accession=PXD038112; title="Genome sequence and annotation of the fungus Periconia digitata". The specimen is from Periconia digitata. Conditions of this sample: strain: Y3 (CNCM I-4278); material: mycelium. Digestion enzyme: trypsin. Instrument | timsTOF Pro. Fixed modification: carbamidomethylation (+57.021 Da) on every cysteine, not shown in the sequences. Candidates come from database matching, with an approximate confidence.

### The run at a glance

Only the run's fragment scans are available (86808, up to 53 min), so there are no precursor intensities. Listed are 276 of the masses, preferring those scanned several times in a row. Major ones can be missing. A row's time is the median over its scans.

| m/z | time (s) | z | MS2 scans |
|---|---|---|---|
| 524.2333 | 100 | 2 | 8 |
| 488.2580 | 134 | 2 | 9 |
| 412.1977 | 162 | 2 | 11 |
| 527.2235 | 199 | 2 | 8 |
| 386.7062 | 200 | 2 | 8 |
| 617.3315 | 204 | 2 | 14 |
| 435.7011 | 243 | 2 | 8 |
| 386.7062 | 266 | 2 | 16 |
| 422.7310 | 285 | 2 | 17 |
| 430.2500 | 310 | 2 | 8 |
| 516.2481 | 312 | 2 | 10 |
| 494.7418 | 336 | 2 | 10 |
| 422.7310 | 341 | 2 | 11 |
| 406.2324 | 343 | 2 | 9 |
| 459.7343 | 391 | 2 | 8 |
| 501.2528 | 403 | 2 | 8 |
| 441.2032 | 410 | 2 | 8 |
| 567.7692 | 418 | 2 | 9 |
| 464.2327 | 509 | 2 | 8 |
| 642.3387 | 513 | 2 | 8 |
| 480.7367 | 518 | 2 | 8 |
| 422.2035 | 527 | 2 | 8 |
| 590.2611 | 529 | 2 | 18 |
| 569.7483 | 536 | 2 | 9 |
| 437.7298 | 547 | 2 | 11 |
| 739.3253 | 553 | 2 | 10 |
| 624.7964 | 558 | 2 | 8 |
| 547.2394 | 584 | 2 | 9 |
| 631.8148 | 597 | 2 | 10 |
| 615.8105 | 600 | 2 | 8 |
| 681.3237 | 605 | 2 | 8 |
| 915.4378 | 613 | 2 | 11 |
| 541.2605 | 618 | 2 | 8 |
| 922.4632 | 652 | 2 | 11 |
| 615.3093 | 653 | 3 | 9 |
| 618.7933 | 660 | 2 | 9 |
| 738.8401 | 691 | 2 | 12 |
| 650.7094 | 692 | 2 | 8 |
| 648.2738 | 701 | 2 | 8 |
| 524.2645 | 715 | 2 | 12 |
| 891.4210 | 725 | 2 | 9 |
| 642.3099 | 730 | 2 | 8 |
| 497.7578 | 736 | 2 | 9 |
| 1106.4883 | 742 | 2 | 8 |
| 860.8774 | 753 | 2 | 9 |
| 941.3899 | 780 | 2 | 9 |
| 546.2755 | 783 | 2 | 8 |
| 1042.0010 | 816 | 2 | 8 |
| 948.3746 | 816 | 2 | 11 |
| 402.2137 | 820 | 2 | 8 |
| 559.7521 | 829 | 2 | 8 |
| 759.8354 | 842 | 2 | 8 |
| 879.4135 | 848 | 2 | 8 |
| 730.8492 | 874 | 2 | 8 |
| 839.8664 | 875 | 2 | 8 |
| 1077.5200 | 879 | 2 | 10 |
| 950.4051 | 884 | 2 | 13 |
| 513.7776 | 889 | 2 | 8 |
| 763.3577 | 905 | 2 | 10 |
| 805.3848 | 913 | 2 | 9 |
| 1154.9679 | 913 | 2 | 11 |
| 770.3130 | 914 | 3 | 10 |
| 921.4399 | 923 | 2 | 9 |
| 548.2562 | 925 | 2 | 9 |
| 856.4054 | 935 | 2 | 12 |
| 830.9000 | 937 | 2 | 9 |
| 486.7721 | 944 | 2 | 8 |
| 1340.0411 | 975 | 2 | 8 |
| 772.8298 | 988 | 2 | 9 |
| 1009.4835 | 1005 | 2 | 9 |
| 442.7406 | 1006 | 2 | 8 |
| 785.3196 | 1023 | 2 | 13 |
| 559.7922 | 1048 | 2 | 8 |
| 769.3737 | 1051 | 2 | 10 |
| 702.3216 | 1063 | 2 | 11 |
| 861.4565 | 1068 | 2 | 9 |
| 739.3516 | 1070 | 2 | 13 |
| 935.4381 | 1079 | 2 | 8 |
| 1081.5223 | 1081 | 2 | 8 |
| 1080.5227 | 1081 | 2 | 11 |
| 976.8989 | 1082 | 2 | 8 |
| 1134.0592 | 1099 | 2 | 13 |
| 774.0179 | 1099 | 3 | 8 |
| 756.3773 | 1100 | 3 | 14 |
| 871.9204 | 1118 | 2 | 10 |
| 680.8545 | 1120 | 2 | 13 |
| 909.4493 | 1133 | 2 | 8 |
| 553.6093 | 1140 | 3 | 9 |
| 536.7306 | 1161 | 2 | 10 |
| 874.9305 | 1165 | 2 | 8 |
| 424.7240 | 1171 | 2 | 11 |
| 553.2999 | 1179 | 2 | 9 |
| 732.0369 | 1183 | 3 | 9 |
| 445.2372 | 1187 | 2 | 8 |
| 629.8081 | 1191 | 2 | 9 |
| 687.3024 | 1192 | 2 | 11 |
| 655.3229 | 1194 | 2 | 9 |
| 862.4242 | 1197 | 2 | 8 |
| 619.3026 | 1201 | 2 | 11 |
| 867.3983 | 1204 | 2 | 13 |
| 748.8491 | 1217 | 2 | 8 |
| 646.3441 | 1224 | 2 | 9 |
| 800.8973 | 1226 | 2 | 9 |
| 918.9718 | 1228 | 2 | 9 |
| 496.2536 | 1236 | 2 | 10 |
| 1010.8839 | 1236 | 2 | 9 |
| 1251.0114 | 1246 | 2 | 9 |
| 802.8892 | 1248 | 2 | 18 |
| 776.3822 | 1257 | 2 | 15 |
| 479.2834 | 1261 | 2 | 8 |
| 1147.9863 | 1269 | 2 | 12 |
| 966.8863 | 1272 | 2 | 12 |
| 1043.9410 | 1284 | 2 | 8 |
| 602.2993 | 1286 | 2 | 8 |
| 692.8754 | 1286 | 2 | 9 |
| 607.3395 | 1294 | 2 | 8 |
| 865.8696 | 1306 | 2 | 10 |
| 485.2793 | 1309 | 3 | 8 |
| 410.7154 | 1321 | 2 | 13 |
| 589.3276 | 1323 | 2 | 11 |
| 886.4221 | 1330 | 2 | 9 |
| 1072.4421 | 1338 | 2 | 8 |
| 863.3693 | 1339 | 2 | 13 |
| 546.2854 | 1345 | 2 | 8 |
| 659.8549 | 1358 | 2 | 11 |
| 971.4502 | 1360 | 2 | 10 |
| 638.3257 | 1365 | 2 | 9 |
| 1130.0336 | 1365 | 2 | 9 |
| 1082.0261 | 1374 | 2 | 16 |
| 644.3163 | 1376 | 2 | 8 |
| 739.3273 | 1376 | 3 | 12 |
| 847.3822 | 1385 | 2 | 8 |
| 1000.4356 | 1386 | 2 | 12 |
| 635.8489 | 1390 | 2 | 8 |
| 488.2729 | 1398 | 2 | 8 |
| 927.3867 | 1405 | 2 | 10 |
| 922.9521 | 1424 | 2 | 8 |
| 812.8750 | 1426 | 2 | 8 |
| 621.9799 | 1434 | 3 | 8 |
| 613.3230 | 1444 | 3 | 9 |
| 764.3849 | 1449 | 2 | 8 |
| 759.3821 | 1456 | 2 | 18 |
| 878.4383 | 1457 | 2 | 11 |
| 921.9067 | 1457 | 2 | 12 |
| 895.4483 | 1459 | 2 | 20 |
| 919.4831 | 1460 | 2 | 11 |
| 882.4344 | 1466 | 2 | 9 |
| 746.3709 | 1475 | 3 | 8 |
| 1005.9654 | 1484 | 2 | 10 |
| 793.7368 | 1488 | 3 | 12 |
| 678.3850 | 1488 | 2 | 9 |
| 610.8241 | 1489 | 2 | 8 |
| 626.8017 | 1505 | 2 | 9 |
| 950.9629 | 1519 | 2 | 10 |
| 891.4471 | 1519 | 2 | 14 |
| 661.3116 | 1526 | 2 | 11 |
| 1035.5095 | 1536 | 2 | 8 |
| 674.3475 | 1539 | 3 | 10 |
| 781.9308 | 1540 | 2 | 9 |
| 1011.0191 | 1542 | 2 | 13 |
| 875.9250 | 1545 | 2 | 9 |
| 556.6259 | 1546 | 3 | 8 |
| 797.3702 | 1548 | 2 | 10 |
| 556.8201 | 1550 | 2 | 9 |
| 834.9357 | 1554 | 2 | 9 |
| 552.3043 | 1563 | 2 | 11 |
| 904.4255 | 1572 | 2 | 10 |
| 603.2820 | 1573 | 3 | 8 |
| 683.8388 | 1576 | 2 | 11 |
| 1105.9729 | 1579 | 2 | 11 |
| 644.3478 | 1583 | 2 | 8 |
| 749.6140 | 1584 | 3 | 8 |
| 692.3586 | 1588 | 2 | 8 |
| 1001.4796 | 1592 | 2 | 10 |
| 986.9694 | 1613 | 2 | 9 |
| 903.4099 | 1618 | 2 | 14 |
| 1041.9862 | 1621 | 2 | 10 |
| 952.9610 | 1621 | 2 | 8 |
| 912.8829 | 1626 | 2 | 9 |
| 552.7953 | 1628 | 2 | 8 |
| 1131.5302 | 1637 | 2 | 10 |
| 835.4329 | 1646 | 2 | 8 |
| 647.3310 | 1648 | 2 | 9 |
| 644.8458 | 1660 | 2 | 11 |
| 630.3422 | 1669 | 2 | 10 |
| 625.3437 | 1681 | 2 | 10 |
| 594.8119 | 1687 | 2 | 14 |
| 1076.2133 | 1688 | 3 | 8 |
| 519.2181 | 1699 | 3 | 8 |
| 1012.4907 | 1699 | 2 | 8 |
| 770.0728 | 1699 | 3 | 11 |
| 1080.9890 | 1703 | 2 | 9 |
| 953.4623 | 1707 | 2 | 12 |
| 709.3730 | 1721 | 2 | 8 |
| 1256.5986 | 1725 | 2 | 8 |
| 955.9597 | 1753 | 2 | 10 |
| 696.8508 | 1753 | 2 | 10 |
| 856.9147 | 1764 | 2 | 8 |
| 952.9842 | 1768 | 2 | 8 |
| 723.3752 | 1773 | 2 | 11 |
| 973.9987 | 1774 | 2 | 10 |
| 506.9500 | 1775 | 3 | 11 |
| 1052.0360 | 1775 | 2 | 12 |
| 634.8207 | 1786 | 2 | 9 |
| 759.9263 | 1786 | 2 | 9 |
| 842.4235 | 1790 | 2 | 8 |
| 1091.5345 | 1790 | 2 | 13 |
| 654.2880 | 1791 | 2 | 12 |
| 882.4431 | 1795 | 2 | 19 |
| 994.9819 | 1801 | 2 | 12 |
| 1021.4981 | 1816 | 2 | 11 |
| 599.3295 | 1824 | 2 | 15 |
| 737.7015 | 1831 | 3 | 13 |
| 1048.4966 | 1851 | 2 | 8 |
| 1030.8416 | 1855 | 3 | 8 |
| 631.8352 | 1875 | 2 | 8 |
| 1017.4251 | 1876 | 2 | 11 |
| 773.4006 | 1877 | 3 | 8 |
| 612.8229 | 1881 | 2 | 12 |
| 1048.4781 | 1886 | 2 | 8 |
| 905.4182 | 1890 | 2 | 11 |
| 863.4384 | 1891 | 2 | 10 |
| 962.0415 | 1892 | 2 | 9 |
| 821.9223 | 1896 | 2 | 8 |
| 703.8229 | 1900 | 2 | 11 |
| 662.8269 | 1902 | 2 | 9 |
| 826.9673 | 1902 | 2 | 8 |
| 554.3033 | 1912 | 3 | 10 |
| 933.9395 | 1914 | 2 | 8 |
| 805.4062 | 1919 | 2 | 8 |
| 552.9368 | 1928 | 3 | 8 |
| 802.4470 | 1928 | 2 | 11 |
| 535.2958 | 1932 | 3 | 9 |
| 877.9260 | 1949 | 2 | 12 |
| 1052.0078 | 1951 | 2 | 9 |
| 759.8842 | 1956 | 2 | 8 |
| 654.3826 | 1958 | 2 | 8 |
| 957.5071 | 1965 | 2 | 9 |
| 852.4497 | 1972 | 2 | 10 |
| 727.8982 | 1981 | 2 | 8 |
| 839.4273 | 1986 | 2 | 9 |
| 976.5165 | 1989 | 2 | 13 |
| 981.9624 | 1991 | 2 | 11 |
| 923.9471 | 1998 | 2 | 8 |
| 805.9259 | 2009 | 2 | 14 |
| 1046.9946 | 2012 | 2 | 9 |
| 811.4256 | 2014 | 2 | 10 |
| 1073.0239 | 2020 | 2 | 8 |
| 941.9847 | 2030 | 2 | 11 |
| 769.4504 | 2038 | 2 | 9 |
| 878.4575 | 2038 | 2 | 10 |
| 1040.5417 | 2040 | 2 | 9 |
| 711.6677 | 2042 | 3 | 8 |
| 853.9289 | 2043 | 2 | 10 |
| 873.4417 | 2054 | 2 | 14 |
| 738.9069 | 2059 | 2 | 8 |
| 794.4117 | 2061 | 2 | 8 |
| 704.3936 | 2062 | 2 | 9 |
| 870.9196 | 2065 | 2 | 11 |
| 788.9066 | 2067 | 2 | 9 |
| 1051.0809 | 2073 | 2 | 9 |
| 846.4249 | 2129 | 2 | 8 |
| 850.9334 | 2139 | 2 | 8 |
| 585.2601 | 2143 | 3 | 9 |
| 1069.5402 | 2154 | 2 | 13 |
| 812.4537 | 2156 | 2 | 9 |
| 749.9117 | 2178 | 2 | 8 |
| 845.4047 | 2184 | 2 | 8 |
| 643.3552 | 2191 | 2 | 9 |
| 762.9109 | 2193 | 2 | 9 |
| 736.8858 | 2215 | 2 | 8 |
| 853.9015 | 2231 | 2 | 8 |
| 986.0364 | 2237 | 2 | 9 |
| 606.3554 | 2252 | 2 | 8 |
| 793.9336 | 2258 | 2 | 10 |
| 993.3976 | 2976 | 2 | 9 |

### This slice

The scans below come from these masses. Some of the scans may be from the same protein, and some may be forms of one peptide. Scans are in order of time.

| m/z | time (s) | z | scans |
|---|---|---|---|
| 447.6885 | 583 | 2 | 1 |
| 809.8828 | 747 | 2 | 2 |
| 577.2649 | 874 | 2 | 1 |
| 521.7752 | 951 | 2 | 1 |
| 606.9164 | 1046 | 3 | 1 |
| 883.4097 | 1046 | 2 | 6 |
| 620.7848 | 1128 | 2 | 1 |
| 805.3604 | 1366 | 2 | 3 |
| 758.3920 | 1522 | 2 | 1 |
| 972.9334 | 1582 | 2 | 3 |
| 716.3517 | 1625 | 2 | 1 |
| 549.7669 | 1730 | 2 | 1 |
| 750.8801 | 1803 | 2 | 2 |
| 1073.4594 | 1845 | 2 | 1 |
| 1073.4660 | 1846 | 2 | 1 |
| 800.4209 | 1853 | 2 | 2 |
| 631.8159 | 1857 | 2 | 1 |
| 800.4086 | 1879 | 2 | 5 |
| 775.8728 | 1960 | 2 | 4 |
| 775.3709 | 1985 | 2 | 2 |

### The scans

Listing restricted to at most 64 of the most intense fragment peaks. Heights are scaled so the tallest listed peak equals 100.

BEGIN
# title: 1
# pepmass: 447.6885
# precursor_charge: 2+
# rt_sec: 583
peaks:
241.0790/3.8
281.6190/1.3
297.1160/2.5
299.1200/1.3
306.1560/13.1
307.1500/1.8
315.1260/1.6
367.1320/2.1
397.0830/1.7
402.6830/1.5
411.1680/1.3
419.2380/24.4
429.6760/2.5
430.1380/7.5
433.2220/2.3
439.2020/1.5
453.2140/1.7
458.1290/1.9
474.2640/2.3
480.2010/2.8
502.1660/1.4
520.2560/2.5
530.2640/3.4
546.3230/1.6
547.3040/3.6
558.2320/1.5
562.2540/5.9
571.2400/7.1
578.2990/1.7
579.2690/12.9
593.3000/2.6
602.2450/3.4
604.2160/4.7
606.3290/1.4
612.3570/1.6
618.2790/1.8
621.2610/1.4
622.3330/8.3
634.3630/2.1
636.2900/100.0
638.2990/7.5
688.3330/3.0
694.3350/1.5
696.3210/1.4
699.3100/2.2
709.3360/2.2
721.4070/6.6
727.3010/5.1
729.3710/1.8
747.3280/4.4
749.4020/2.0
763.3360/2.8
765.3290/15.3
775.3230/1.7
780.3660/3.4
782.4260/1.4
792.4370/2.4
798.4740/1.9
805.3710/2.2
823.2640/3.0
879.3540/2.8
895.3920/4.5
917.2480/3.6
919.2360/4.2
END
Matches: {"EEGCIMR": "98%"}
Fragment matches: y2 = 306.1560, y3 = 419.2380, y4 = 579.2690, y5 = 636.2900, y6 = 765.3290, y6-H2O = 747.3280, b2-H2O = 241.0790, b4-H2O = 458.1290

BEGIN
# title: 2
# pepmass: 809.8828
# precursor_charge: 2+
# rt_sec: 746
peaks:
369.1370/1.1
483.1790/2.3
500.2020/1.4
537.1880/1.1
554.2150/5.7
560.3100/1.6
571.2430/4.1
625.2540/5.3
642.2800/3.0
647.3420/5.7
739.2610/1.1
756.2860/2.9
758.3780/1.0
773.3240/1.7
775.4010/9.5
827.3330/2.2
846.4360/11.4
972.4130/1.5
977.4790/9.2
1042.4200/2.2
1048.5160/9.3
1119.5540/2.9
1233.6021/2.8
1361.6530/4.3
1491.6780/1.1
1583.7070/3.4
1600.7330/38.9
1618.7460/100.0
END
Matches: {"QEQNAAMAQSGSAIGR": "99%"}
Fragment matches: y6 = 560.3100, y7 = 647.3420, y8 = 775.4010, y9 = 846.4360, y10 = 977.4790, y11 = 1048.5160, y12 = 1119.5540, y13 = 1233.6021, y14 = 1361.6530, b4 = 500.2020, b5 = 571.2430, b6 = 642.2800, b7 = 773.3240, b9 = 972.4130, y8-NH3 = 758.3780, b3-NH3 = 369.1370, b4-NH3 = 483.1790, b5-NH3 = 554.2150, b6-NH3 = 625.2540, b7-NH3 = 756.2860, b8-NH3 = 827.3330, b10-NH3 = 1042.4200, parent = 1618.7460

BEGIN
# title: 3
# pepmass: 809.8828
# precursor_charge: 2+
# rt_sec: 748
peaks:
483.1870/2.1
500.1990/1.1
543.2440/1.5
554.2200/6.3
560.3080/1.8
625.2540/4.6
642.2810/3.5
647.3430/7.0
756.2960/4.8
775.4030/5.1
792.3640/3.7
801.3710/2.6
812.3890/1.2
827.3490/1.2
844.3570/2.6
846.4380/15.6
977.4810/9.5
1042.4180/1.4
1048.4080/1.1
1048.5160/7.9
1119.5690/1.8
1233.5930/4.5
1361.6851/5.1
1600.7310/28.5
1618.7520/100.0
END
Same precursor as scan 2 and at about the same time. The peaks in common include scan 2's b6, y6, y7, y8, y9, y10, y11 and y13.
Matches: {"QEQNAAMAQSGSAIGR": "99%"}
Fragment matches: y6 = 560.3080, y7 = 647.3430, y8 = 775.4030, y9 = 846.4380, y10 = 977.4810, y11 = 1048.5160, y13 = 1233.5930, b6 = 642.2810, b8 = 844.3570, b5-NH3 = 554.2200, b6-NH3 = 625.2540, b7-NH3 = 756.2960, b10-NH3 = 1042.4180, parent-NH3++ = 801.3710, parent = 1618.7520

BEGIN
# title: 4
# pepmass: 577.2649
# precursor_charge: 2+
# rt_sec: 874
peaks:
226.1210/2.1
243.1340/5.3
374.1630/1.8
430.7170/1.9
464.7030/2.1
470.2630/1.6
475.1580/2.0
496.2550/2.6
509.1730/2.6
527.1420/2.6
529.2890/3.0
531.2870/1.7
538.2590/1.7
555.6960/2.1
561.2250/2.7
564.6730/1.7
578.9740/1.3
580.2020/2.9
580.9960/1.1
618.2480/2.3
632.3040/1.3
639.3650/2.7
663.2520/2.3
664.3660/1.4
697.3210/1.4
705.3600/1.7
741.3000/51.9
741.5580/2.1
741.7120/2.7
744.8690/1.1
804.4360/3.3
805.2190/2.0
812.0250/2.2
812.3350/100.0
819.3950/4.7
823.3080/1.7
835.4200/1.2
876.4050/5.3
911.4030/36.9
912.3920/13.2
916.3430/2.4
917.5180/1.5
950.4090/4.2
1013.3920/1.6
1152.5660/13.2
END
Matches: {"ELVAYCNER": "30%", "something else": "70%"}
Fragment matches: y5 = 741.3000, y6 = 812.3350, y7 = 911.4030, b2 = 243.1340

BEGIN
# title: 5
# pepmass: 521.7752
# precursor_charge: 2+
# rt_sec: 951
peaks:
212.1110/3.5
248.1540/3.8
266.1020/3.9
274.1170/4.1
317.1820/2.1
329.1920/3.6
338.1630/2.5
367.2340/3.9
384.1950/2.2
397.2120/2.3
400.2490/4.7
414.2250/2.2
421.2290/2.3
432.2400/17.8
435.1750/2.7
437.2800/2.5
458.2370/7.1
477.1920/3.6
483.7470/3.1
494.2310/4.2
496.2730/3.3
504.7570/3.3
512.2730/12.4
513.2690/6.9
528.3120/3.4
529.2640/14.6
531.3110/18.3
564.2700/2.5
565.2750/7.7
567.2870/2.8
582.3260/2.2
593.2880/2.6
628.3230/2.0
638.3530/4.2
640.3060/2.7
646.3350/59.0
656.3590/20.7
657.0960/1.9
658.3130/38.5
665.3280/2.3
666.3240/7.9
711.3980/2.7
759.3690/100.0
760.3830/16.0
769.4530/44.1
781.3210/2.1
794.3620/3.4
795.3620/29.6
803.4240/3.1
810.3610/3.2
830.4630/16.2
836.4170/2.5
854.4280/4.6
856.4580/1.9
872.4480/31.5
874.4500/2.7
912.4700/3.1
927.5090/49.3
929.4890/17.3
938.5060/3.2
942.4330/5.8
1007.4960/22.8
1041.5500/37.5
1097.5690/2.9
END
Matches: {"GIITEAEPGR": "99%"}
Fragment matches: y3 = 329.1920, y4 = 458.2370, y5 = 529.2640, y6 = 658.3130, y7 = 759.3690, y8 = 872.4480, y6-H2O = 640.3060, y8-H2O = 854.4280, b4-H2O = 367.2340, b5-H2O = 496.2730, parent-NH3++ = 513.2690
Probably co-isolated: NPAIDVPSTK (2+, m/z 521.28): y5 = 531.3110, y6 = 646.3350, y8 = 830.4630, y9 = 927.5090

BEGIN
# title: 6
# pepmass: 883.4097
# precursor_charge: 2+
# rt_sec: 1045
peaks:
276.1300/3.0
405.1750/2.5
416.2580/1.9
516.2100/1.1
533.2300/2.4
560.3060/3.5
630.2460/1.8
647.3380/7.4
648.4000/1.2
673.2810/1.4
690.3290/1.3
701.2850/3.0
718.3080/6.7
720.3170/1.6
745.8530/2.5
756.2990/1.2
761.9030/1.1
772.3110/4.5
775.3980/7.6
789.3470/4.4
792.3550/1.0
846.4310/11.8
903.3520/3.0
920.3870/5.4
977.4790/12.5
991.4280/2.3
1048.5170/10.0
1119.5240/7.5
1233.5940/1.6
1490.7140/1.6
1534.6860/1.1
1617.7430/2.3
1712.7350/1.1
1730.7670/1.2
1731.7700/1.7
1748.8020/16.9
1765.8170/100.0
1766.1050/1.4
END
Against scan 2, the neutral mass is about 147.05 Da heavier. Recurring here: that scan's y6, y7, y8, y9, y10, y11 and y13. Moved by the same mass: scan 2's b5 to 718.3080 (b6 here), b6 to 789.3470 (b7 here), b7 to 920.3870 (b8 here).
Matches: {"FQEQNAAMAQSGSAIGR": "99%"}
Fragment matches: y4 = 416.2580, y6 = 560.3060, y7 = 647.3380, y8 = 775.3980, y9 = 846.4310, y10 = 977.4790, y11 = 1048.5170, y13 = 1233.5940, y15 = 1490.7140, y15++ = 745.8530, b2 = 276.1300, b3 = 405.1750, b4 = 533.2300, b6 = 718.3080, b7 = 789.3470, b8 = 920.3870, b9 = 991.4280, b15 = 1534.6860, b4-NH3 = 516.2100, b5-NH3 = 630.2460, b6-NH3 = 701.2850, b7-NH3 = 772.3110, b8-NH3 = 903.3520, parent = 1765.8170

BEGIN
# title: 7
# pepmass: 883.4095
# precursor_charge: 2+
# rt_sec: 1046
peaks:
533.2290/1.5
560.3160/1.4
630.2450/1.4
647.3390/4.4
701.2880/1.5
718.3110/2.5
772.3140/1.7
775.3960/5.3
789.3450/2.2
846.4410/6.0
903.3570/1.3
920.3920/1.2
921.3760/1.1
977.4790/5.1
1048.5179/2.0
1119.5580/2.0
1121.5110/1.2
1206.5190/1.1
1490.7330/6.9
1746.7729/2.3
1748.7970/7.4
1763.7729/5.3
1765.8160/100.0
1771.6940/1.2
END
Same precursor as scan 6 and at about the same time. The peaks in common include that scan's b7, b8, y6, y7, y8, y9, y10 and y11.
Matches: {"FQEQNAAMAQSGSAIGR": "99%"}
Fragment matches: y6 = 560.3160, y7 = 647.3390, y8 = 775.3960, y9 = 846.4410, y10 = 977.4790, y11 = 1048.5179, y12 = 1119.5580, b4 = 533.2290, b6 = 718.3110, b7 = 789.3450, b8 = 920.3920, b11 = 1206.5190, b5-NH3 = 630.2450, b6-NH3 = 701.2880, b7-NH3 = 772.3140, b8-NH3 = 903.3570, parent = 1765.8160

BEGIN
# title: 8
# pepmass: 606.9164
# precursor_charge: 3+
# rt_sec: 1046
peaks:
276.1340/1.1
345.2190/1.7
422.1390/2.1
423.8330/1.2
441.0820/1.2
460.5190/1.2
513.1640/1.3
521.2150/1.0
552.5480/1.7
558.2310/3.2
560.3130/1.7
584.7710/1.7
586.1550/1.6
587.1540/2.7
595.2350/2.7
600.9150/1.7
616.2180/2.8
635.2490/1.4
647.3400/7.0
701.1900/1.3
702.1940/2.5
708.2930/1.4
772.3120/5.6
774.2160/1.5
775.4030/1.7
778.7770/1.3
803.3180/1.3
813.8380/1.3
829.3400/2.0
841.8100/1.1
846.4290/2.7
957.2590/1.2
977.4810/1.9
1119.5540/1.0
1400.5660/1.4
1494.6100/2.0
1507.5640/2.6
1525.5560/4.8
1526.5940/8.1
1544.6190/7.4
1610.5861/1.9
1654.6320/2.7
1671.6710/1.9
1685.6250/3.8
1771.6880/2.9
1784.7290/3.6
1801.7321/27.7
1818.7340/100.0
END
Compared with scan 6, this peptide measures about 52.92 Da heavier. Recurring here: that scan's b2, y6, y7, y8, y9 and y10. Moved by the same mass, divided by the ion's charge: scan 6's b4 to 586.1550, y15++ to 772.3120.
Matches: {"FQEQNAAMAQSGSAIGR + an iron(III) ion in place of three protons (+52.911 Da) (site open)": "90%"}
Fragment matches: y3 = 345.2190, y6 = 560.3130, y7 = 647.3400, y8 = 775.4030, y9 = 846.4290, y10 = 977.4810, y12 = 1119.5540, y15++ = 772.3120, y16 = 1671.6710, b2 = 276.1340, b4 = 586.1550, y15-NH3 = 1526.5940, y16-NH3 = 1654.6320, parent-H2O+++ = 600.9150, parent = 1818.7340

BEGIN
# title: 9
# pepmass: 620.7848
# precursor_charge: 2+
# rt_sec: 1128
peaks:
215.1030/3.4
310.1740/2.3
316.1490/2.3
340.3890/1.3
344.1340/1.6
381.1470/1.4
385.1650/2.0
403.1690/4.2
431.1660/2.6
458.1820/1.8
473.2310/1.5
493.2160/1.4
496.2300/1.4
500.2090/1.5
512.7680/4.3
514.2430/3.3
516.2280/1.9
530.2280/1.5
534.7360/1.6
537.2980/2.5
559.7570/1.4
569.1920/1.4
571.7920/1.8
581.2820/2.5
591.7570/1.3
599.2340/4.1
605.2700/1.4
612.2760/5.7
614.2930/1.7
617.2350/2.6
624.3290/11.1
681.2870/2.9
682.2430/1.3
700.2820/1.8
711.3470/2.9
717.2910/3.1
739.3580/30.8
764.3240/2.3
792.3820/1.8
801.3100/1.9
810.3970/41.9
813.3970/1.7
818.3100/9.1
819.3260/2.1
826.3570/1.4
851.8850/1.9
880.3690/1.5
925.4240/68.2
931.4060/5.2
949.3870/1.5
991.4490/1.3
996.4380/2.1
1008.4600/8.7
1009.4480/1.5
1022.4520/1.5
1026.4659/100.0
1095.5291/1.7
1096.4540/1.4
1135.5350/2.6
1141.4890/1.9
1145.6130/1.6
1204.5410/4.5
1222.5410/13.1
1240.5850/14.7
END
Matches: {"DVTDADSNLYK": "99%"}
Fragment matches: y2 = 310.1740, y4 = 537.2980, y5 = 624.3290, y6 = 739.3580, y7 = 810.3970, y8 = 925.4240, y9 = 1026.4659, b2 = 215.1030, b3 = 316.1490, b4 = 431.1660, b6 = 617.2350, b8 = 818.3100, b9 = 931.4060, y7-H2O = 792.3820, y9-H2O = 1008.4600, y9-NH3 = 1009.4480, b6-H2O = 599.2340, parent-NH3++ = 612.2760

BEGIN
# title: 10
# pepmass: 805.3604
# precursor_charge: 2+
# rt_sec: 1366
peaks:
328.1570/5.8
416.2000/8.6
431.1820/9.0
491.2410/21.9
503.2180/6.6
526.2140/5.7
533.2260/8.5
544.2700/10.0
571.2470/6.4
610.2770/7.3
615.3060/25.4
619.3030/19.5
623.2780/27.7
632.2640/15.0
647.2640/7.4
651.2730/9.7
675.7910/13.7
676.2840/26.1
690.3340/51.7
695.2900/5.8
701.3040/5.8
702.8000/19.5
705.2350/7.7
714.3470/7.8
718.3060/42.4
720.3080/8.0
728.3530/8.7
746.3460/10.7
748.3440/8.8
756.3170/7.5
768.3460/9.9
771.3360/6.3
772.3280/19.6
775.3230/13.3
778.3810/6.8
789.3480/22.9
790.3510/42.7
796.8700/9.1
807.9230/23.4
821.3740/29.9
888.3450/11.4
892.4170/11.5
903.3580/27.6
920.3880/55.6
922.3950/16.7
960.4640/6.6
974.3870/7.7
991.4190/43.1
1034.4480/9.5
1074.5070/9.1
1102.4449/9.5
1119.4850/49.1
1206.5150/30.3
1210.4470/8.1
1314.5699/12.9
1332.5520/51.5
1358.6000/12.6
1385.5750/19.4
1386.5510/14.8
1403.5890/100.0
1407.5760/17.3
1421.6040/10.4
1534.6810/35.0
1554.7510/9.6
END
Relative to scan 7, this peptide measures about 156.10 Da lighter. Shared peaks include that scan's b4, b6, b7, b8 and b11. Moved by the same mass: that scan's y7 to 491.2410 (y6 here), y8 to 619.3030 (y7 here), y9 to 690.3340 (y8 here), y10 to 821.3740 (y9 here), y11 to 892.4170 (y10 here).
Matches: {"FQEQNAAMAQSGSAIG": "99%"}
Fragment matches: y6 = 491.2410, y7 = 619.3030, y8 = 690.3340, y9 = 821.3740, y10 = 892.4170, b4 = 533.2260, b5 = 647.2640, b6 = 718.3060, b7 = 789.3480, b8 = 920.3880, b9 = 991.4190, b10 = 1119.4850, b11 = 1206.5150, b14 = 1421.6040, b15 = 1534.6810, b7-H2O = 771.3360, b7-NH3 = 772.3280, b8-NH3 = 903.3580, b9-NH3 = 974.3870, b10-NH3 = 1102.4449, b13-H2O = 1332.5520, b14-H2O = 1403.5890

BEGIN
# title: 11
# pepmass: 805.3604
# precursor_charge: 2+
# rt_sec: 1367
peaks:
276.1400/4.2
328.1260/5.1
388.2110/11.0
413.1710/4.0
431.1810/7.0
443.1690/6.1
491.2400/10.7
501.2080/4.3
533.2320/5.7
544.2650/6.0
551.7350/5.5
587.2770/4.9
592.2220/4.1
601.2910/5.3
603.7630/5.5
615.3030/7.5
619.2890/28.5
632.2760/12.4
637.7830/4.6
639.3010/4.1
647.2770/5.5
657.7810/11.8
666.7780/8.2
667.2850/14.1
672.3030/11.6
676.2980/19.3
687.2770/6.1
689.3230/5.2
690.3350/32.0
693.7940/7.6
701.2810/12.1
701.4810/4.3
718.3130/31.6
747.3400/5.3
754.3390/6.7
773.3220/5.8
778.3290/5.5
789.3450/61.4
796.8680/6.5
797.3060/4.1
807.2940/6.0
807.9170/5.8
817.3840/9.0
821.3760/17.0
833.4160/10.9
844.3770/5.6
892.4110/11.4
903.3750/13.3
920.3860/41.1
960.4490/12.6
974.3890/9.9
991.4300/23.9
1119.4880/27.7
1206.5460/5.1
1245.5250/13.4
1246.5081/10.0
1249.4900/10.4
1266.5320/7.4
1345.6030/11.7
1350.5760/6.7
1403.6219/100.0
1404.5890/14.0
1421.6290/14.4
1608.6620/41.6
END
Same precursor as scan 10 and at about the same time. The peaks in common include scan 10's b9, b10, b14, y6, y7, y8, y9 and y10.
Matches: {"FQEQNAAMAQSGSAIG": "99%"}
Fragment matches: y6 = 491.2400, y7 = 619.2890, y8 = 690.3350, y9 = 821.3760, y10 = 892.4110, b4 = 533.2320, b5 = 647.2770, b6 = 718.3130, b7 = 789.3450, b8 = 920.3860, b9 = 991.4300, b10 = 1119.4880, b13 = 1350.5760, b14 = 1421.6290, y7-H2O = 601.2910, b6-NH3 = 701.2810, b8-NH3 = 903.3750, b9-NH3 = 974.3890, b12-H2O = 1245.5250, b12-NH3 = 1246.5081, b14-NH3 = 1404.5890

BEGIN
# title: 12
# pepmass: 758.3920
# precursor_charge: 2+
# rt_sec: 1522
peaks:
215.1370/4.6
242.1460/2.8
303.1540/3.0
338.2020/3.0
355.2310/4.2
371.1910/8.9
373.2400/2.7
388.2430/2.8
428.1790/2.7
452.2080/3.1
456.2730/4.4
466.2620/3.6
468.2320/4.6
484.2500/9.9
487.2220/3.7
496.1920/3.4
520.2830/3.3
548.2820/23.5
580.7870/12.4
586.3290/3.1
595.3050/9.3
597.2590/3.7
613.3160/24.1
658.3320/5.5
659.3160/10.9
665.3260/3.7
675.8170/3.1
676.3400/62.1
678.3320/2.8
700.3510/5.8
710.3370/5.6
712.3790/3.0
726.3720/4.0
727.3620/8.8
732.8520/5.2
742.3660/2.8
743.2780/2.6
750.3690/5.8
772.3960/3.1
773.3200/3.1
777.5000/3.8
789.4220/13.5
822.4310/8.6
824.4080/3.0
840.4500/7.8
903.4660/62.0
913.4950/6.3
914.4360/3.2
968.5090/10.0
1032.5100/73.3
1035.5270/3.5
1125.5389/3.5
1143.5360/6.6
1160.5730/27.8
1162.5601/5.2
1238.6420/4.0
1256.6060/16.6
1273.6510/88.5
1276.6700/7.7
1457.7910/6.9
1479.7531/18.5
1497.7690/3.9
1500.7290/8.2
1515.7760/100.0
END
Matches: {"EILQENIQCGIAK": "99%"}
Fragment matches: y5 = 548.2820, y6 = 676.3400, y7 = 789.4220, y8 = 903.4660, y9 = 1032.5100, y10 = 1160.5730, y10++ = 580.7870, y11 = 1273.6510, b5 = 613.3160, b6 = 727.3620, b7 = 840.4500, b8 = 968.5090, y6-NH3 = 659.3160, y7-NH3 = 772.3960, y10-NH3 = 1143.5360, y11-NH3 = 1256.6060, b3-H2O = 338.2020, b4-H2O = 466.2620, b5-H2O = 595.3050, b6-NH3 = 710.3370, b7-H2O = 822.4310, a2 = 215.1370, parent = 1515.7760, internal ILQ = 355.2310, internal LQE = 371.1910

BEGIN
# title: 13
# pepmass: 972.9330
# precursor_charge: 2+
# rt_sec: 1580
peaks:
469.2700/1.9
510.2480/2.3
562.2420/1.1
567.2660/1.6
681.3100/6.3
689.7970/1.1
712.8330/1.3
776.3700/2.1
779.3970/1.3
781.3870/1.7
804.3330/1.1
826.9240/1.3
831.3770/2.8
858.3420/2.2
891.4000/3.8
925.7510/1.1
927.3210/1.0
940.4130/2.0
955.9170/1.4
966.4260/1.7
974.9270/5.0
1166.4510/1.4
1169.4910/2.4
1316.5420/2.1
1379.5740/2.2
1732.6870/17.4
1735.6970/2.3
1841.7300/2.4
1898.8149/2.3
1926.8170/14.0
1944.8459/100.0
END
Matches: {"LVQQCFDNCVNGFESK": "99%"}
Fragment matches: y4 = 510.2480, y5 = 567.2660, y6 = 681.3100, y8 = 940.4130, y10 = 1169.4910, y11 = 1316.5420, y14 = 1732.6870, b4 = 469.2700, b6 = 776.3700, b7 = 891.4000, y14-NH3++ = 858.3420, parent = 1944.8459

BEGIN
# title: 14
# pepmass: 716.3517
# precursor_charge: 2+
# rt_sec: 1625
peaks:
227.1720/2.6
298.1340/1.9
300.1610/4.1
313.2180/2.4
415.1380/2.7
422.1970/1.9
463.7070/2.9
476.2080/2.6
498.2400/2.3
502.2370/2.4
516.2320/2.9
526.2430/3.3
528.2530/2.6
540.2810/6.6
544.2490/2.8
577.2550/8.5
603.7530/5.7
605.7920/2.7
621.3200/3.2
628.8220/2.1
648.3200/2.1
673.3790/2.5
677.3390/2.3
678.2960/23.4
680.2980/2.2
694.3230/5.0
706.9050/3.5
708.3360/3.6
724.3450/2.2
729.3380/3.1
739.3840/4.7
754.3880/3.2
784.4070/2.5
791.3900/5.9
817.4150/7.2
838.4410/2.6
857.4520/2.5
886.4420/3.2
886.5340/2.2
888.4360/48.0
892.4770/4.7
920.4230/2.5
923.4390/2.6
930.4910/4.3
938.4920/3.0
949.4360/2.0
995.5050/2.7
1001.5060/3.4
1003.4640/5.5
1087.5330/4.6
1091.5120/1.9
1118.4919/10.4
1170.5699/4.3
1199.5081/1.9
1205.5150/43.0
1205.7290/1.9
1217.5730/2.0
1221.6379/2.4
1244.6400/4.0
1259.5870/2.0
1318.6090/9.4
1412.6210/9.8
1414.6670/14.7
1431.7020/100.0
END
Matches: {"LLSDDPLTTDADR": "99%"}
Fragment matches: y4 = 476.2080, y5 = 577.2550, y6 = 678.2960, y7 = 791.3900, y8 = 888.4360, y9 = 1003.4640, y9++ = 502.2370, y10 = 1118.4919, y11 = 1205.5150, y12 = 1318.6090, b2 = 227.1720, b7 = 754.3880, b5-H2O = 526.2430, b9-H2O = 938.4920

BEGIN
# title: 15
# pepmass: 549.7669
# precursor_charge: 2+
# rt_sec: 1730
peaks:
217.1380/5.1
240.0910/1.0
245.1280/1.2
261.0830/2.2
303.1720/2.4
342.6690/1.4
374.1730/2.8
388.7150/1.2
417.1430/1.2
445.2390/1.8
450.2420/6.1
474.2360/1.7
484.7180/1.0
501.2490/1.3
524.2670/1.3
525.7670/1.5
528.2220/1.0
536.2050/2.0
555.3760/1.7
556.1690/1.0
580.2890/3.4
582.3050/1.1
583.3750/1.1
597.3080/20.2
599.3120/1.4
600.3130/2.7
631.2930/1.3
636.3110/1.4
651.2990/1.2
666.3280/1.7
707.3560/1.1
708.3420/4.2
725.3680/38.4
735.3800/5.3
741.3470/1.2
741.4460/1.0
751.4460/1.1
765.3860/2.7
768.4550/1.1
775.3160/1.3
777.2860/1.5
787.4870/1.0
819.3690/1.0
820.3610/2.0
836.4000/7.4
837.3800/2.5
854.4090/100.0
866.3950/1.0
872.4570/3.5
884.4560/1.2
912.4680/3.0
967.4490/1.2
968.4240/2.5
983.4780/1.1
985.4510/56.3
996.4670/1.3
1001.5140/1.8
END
Matches: {"IMEQFFQR": "99%"}
Fragment matches: y2 = 303.1720, y3 = 450.2420, y4 = 597.3080, y5 = 725.3680, y6 = 854.4090, y7 = 985.4510, b2 = 245.1280, b3 = 374.1730, y4-NH3 = 580.2890, y5-NH3 = 708.3420, y6-H2O = 836.4000, y6-NH3 = 837.3800, y7-H2O = 967.4490, y7-NH3 = 968.4240, y7-NH3++ = 484.7180, b5-H2O = 631.2930, a2 = 217.1380

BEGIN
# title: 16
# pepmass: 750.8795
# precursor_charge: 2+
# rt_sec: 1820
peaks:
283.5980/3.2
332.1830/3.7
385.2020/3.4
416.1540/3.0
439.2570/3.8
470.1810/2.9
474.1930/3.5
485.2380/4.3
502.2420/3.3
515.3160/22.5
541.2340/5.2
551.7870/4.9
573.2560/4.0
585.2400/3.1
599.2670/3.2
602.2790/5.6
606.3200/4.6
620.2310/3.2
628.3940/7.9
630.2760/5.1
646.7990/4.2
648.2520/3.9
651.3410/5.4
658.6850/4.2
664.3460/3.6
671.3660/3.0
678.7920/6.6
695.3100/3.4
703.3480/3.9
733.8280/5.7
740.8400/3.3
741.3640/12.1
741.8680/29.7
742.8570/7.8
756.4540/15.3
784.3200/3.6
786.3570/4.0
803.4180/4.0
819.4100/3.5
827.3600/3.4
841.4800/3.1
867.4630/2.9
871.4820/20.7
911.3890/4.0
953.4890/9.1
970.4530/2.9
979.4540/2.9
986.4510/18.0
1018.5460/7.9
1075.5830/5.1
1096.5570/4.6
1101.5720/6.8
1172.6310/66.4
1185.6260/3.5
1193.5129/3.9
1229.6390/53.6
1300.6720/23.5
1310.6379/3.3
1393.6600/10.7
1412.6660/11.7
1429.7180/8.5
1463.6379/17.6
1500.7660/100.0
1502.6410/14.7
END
Matches: {"AEAGPGFDGALPSIAK": "99%"}
Fragment matches: y5 = 515.3160, y6 = 628.3940, y8 = 756.4540, y9 = 871.4820, y10 = 1018.5460, y11 = 1075.5830, y12 = 1172.6310, y13 = 1229.6390, y14 = 1300.6720, y15 = 1429.7180, b7 = 630.2760, b11 = 986.4510, y13-H2O++ = 606.3200, y15-NH3 = 1412.6660, b9-H2O = 784.3200, parent-H2O++ = 741.8680, internal PGFDG = 474.1930

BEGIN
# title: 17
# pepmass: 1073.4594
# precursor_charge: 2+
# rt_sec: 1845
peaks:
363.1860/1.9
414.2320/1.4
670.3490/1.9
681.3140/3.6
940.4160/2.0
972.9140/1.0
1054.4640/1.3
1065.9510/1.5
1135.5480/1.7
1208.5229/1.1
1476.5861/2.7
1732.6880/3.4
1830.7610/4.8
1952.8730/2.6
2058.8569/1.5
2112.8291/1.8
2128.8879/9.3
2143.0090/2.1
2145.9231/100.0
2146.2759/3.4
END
Against scan 13, this peptide measures about 201.05 Da heavier. Recurring here: that scan's y6, y8 and y14.
Matches: {"SNLVQQCFDNCVNGFESK": "90%"}
Fragment matches: y3 = 363.1860, y6 = 681.3140, y8 = 940.4160, y9 = 1054.4640, y12 = 1476.5861, y14 = 1732.6880, y16++ = 972.9140, b4 = 414.2320, b6 = 670.3490, parent = 2145.9231

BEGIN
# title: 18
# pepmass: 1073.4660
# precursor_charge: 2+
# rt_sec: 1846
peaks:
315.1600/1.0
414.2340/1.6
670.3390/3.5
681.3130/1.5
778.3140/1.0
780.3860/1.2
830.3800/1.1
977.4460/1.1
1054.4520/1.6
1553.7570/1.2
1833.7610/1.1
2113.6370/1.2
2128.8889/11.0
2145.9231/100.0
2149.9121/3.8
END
Same precursor as scan 17 and at about the same time. Shared peaks include scan 17's b4, b6, y6 and y9.
Matches: {"SNLVQQCFDNCVNGFESK": "90%"}
Fragment matches: y6 = 681.3130, y7 = 780.3860, y9 = 1054.4520, b3 = 315.1600, b4 = 414.2340, b6 = 670.3390, b7 = 830.3800, b8 = 977.4460, parent = 2145.9231

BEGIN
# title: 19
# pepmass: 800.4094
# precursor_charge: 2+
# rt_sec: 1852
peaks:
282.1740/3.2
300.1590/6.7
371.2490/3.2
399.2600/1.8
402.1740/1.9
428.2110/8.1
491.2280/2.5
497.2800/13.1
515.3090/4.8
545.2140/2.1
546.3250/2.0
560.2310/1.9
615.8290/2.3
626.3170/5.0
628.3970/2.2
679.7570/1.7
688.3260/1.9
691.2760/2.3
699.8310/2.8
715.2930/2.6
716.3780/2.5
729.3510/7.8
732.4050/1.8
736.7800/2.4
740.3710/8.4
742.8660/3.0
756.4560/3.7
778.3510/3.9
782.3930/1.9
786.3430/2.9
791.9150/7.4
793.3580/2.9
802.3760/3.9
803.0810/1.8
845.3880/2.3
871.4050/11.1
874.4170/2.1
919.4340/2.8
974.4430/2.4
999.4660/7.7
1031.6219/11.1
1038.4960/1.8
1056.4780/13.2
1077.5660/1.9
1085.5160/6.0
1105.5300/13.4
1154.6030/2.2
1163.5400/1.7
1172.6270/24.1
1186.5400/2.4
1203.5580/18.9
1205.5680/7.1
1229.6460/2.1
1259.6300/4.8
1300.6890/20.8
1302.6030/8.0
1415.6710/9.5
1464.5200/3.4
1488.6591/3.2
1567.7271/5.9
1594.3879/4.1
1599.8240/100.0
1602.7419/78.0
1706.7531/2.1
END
Compared with scan 16, the neutral mass is about 99.06 Da heavier. Recurring here: that scan's y5, y6, y8, y12, y13 and y14. Moved by the same mass: that scan's b7 to 729.3510 (b8 here), b11 to 1085.5160 (b12 here).
Matches: {"VAEAGPGFDGALPSIAK": "90%"}
Fragment matches: y5 = 515.3090, y6 = 628.3970, y8 = 756.4560, y12 = 1172.6270, y13 = 1229.6460, y14 = 1300.6890, b5 = 428.2110, b8 = 729.3510, b12 = 1085.5160, y12-H2O = 1154.6030, parent-NH3++ = 791.9150, parent = 1599.8240
Probably co-isolated: VSLVFGQMNEPPGAR (2+, m/z 801.40): b4 = 399.2600, y5 = 497.2800, b5 = 546.3250, y6 = 626.3170, y8 = 871.4050, y9 = 999.4660, y10 = 1056.4780, b10 = 1105.5300

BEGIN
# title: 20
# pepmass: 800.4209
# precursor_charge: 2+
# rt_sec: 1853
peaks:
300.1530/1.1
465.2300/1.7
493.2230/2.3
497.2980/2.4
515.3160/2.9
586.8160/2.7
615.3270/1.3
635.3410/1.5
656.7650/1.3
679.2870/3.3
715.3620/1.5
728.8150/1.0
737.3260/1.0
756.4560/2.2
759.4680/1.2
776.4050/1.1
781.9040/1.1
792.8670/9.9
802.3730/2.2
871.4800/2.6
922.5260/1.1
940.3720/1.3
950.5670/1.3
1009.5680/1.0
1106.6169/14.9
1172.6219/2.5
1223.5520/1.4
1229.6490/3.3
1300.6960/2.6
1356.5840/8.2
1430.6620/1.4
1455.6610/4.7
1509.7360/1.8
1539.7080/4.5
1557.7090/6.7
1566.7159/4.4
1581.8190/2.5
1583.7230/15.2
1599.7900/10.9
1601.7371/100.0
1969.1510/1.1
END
Same precursor as scan 19 and at about the same time. The peaks in common include scan 19's y5, y8, y12 and y13.
Matches: {"VAEAGPGFDGALPSIAK": "90%"}
Fragment matches: y5 = 515.3160, y8 = 756.4560, y9 = 871.4800, y12 = 1172.6219, y12++ = 586.8160, y13 = 1229.6490, y13++ = 615.3270, y15++ = 715.3620, b3 = 300.1530

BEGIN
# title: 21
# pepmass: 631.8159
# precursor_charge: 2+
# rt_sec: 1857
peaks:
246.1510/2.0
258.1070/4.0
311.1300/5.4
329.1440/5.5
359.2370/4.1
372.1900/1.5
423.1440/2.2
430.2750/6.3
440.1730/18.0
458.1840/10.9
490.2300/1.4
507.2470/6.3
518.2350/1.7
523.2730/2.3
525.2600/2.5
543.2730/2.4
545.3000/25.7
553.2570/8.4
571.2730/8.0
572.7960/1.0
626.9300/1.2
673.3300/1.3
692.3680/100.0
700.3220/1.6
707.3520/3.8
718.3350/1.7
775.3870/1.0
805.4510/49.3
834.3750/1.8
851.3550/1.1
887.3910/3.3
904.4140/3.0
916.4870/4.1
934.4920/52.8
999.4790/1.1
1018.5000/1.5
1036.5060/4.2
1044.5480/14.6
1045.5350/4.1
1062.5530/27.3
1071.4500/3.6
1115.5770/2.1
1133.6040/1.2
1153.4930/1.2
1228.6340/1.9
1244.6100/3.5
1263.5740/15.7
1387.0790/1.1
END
Matches: {"EAQEIFDAIAR": "99%"}
Fragment matches: y2 = 246.1510, y3 = 359.2370, y4 = 430.2750, y5 = 545.3000, y6 = 692.3680, y7 = 805.4510, y8 = 934.4920, y9 = 1062.5530, b3 = 329.1440, b4 = 458.1840, b5 = 571.2730, b6 = 718.3350, y8-H2O = 916.4870, y9-H2O = 1044.5480, y9-NH3 = 1045.5350, y9-NH3++ = 523.2730, y10-H2O = 1115.5770, b3-H2O = 311.1300, b4-H2O = 440.1730, b5-H2O = 553.2570, b6-H2O = 700.3220, b9-H2O = 999.4790, a5 = 543.2730, internal QE = 258.1070

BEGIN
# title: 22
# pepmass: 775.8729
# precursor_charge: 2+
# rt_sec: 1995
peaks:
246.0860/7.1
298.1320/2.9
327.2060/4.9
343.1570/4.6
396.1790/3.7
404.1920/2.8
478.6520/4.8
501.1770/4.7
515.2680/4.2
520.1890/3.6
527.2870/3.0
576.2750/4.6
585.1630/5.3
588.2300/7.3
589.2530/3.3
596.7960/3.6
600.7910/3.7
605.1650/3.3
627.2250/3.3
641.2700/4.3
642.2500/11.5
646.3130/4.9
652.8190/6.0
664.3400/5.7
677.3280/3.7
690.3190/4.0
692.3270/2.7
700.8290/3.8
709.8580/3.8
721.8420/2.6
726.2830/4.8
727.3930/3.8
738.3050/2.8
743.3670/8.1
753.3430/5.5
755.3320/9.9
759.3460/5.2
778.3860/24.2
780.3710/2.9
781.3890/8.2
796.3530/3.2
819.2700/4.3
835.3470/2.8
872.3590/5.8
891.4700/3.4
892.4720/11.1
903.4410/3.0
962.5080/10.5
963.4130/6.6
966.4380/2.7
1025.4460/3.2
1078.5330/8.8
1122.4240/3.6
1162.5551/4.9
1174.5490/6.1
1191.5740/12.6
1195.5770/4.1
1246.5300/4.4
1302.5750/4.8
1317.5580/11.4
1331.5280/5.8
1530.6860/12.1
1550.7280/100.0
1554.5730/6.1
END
Matches: {"MNLNDAINNDFIR isolated at M+1": "99%"}
Fragment matches: y5 = 664.3400, y6 = 778.3860, y7 = 891.4700, y8 = 962.5080, y10 = 1191.5740, y12++ = 709.8580, b2 = 246.0860, y10-NH3 = 1174.5490, b6-H2O = 641.2700, b6-NH3 = 642.2500, b7-NH3 = 755.3320, y7 iso1 = 892.4720

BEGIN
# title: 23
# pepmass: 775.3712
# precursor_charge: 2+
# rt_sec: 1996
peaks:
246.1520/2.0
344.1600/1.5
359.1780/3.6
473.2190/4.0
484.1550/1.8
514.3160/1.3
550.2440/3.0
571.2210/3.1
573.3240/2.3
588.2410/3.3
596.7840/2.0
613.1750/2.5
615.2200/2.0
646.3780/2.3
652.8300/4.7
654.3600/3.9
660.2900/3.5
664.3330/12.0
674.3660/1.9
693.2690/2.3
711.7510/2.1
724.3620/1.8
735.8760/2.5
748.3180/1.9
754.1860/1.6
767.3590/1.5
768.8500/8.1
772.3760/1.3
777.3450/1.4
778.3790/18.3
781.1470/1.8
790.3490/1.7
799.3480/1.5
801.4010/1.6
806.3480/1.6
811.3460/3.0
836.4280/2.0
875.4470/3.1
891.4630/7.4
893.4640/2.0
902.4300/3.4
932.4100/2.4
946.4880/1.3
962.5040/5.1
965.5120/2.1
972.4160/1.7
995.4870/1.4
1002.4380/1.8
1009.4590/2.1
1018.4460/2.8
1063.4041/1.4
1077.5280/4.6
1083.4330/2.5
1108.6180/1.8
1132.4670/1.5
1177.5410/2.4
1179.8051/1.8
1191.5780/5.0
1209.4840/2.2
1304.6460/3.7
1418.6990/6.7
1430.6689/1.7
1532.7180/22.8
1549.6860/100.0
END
Matches: {"MNLNDAINNDFIR": "99%"}
Fragment matches: y5 = 664.3330, y6 = 778.3790, y7 = 891.4630, y8 = 962.5040, y9 = 1077.5280, y10 = 1191.5780, y11 = 1304.6460, y11++ = 652.8300, y12 = 1418.6990, b3 = 359.1780, b4 = 473.2190, b5 = 588.2410, b7 = 772.3760, b5-NH3 = 571.2210

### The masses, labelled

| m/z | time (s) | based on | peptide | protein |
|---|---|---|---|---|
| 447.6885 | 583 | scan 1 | EEGCIMR | Mitochondrial import inner membrane translocase subunit (A0A9W4XWH5) |
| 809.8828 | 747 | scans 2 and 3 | QEQNAAMAQSGSAIGR | Mitochondrial import inner membrane translocase subunit (A0A9W4XWH5) |
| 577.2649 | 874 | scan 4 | ELVAYCNER (only a guess) | Fructose-bisphosphate aldolase (A0A9W4XPH1), if the peptide is right |
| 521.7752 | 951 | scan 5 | GIITEAEPGR | Fructose-bisphosphate aldolase (A0A9W4XPH1) |
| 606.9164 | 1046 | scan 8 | FQEQNAAMAQSGSAIGR, carrying an iron(III) ion in place of three protons (+52.911 Da) at an undetermined site | Mitochondrial import inner membrane translocase subunit (A0A9W4XWH5) |
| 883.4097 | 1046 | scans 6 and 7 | FQEQNAAMAQSGSAIGR | Mitochondrial import inner membrane translocase subunit (A0A9W4XWH5) |
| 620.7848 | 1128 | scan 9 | DVTDADSNLYK | AD domain-containing protein (A0A9W4UEW9) |
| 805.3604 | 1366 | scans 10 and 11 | FQEQNAAMAQSGSAIG | Mitochondrial import inner membrane translocase subunit (A0A9W4XWH5) |
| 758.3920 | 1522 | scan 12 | EILQENIQCGIAK | Fructose-bisphosphate aldolase (A0A9W4XPH1) |
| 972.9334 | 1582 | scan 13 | LVQQCFDNCVNGFESK | Mitochondrial import inner membrane translocase subunit (A0A9W4XWH5) |
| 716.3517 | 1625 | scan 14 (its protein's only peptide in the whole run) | LLSDDPLTTDADR | Metal homeostatis protein bsd2 (A0A9W4XP46) (rests on one peptide) |
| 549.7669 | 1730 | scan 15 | IMEQFFQR | AD domain-containing protein (A0A9W4UEW9) |
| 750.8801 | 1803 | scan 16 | AEAGPGFDGALPSIAK | AD domain-containing protein (A0A9W4UEW9) |
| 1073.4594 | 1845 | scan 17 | SNLVQQCFDNCVNGFESK | Mitochondrial import inner membrane translocase subunit (A0A9W4XWH5) |
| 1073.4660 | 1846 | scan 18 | SNLVQQCFDNCVNGFESK | Mitochondrial import inner membrane translocase subunit (A0A9W4XWH5) |
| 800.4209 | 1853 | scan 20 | VAEAGPGFDGALPSIAK | AD domain-containing protein (A0A9W4UEW9) |
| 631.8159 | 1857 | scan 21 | EAQEIFDAIAR | AD domain-containing protein (A0A9W4UEW9) |
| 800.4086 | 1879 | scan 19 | VAEAGPGFDGALPSIAK | AD domain-containing protein (A0A9W4UEW9) |
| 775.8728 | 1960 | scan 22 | MNLNDAINNDFIR isolated at M+1 | Fructose-bisphosphate aldolase (A0A9W4XPH1) |
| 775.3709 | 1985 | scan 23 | MNLNDAINNDFIR | Fructose-bisphosphate aldolase (A0A9W4XPH1) |

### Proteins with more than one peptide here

- Scans 1, 2, 3, 6, 7, 8, 10, 11, 13, 17 and 18: 6 peptides of Mitochondrial import inner membrane translocase subunit (PDIGIT_LOCUS14052, A0A9W4XWH5). These scans cover residues 19-36, 42-48 and 64-80 of its 80 residues.
- Scans 5, 12, 22 and 23: 3 peptides of Fructose-bisphosphate aldolase (PDIGIT_LOCUS9079, A0A9W4XPH1). These scans cover residues 132-141 and 228-253 of its 297 residues. Scan 4 may belong here too.
- Scans 9, 15, 16, 19, 20 and 21: 5 peptides of AD domain-containing protein (PDIGIT_LOCUS8245, A0A9W4UEW9). These scans cover residues 23-33, 106-122, 153-163 and 207-214 of its 234 residues.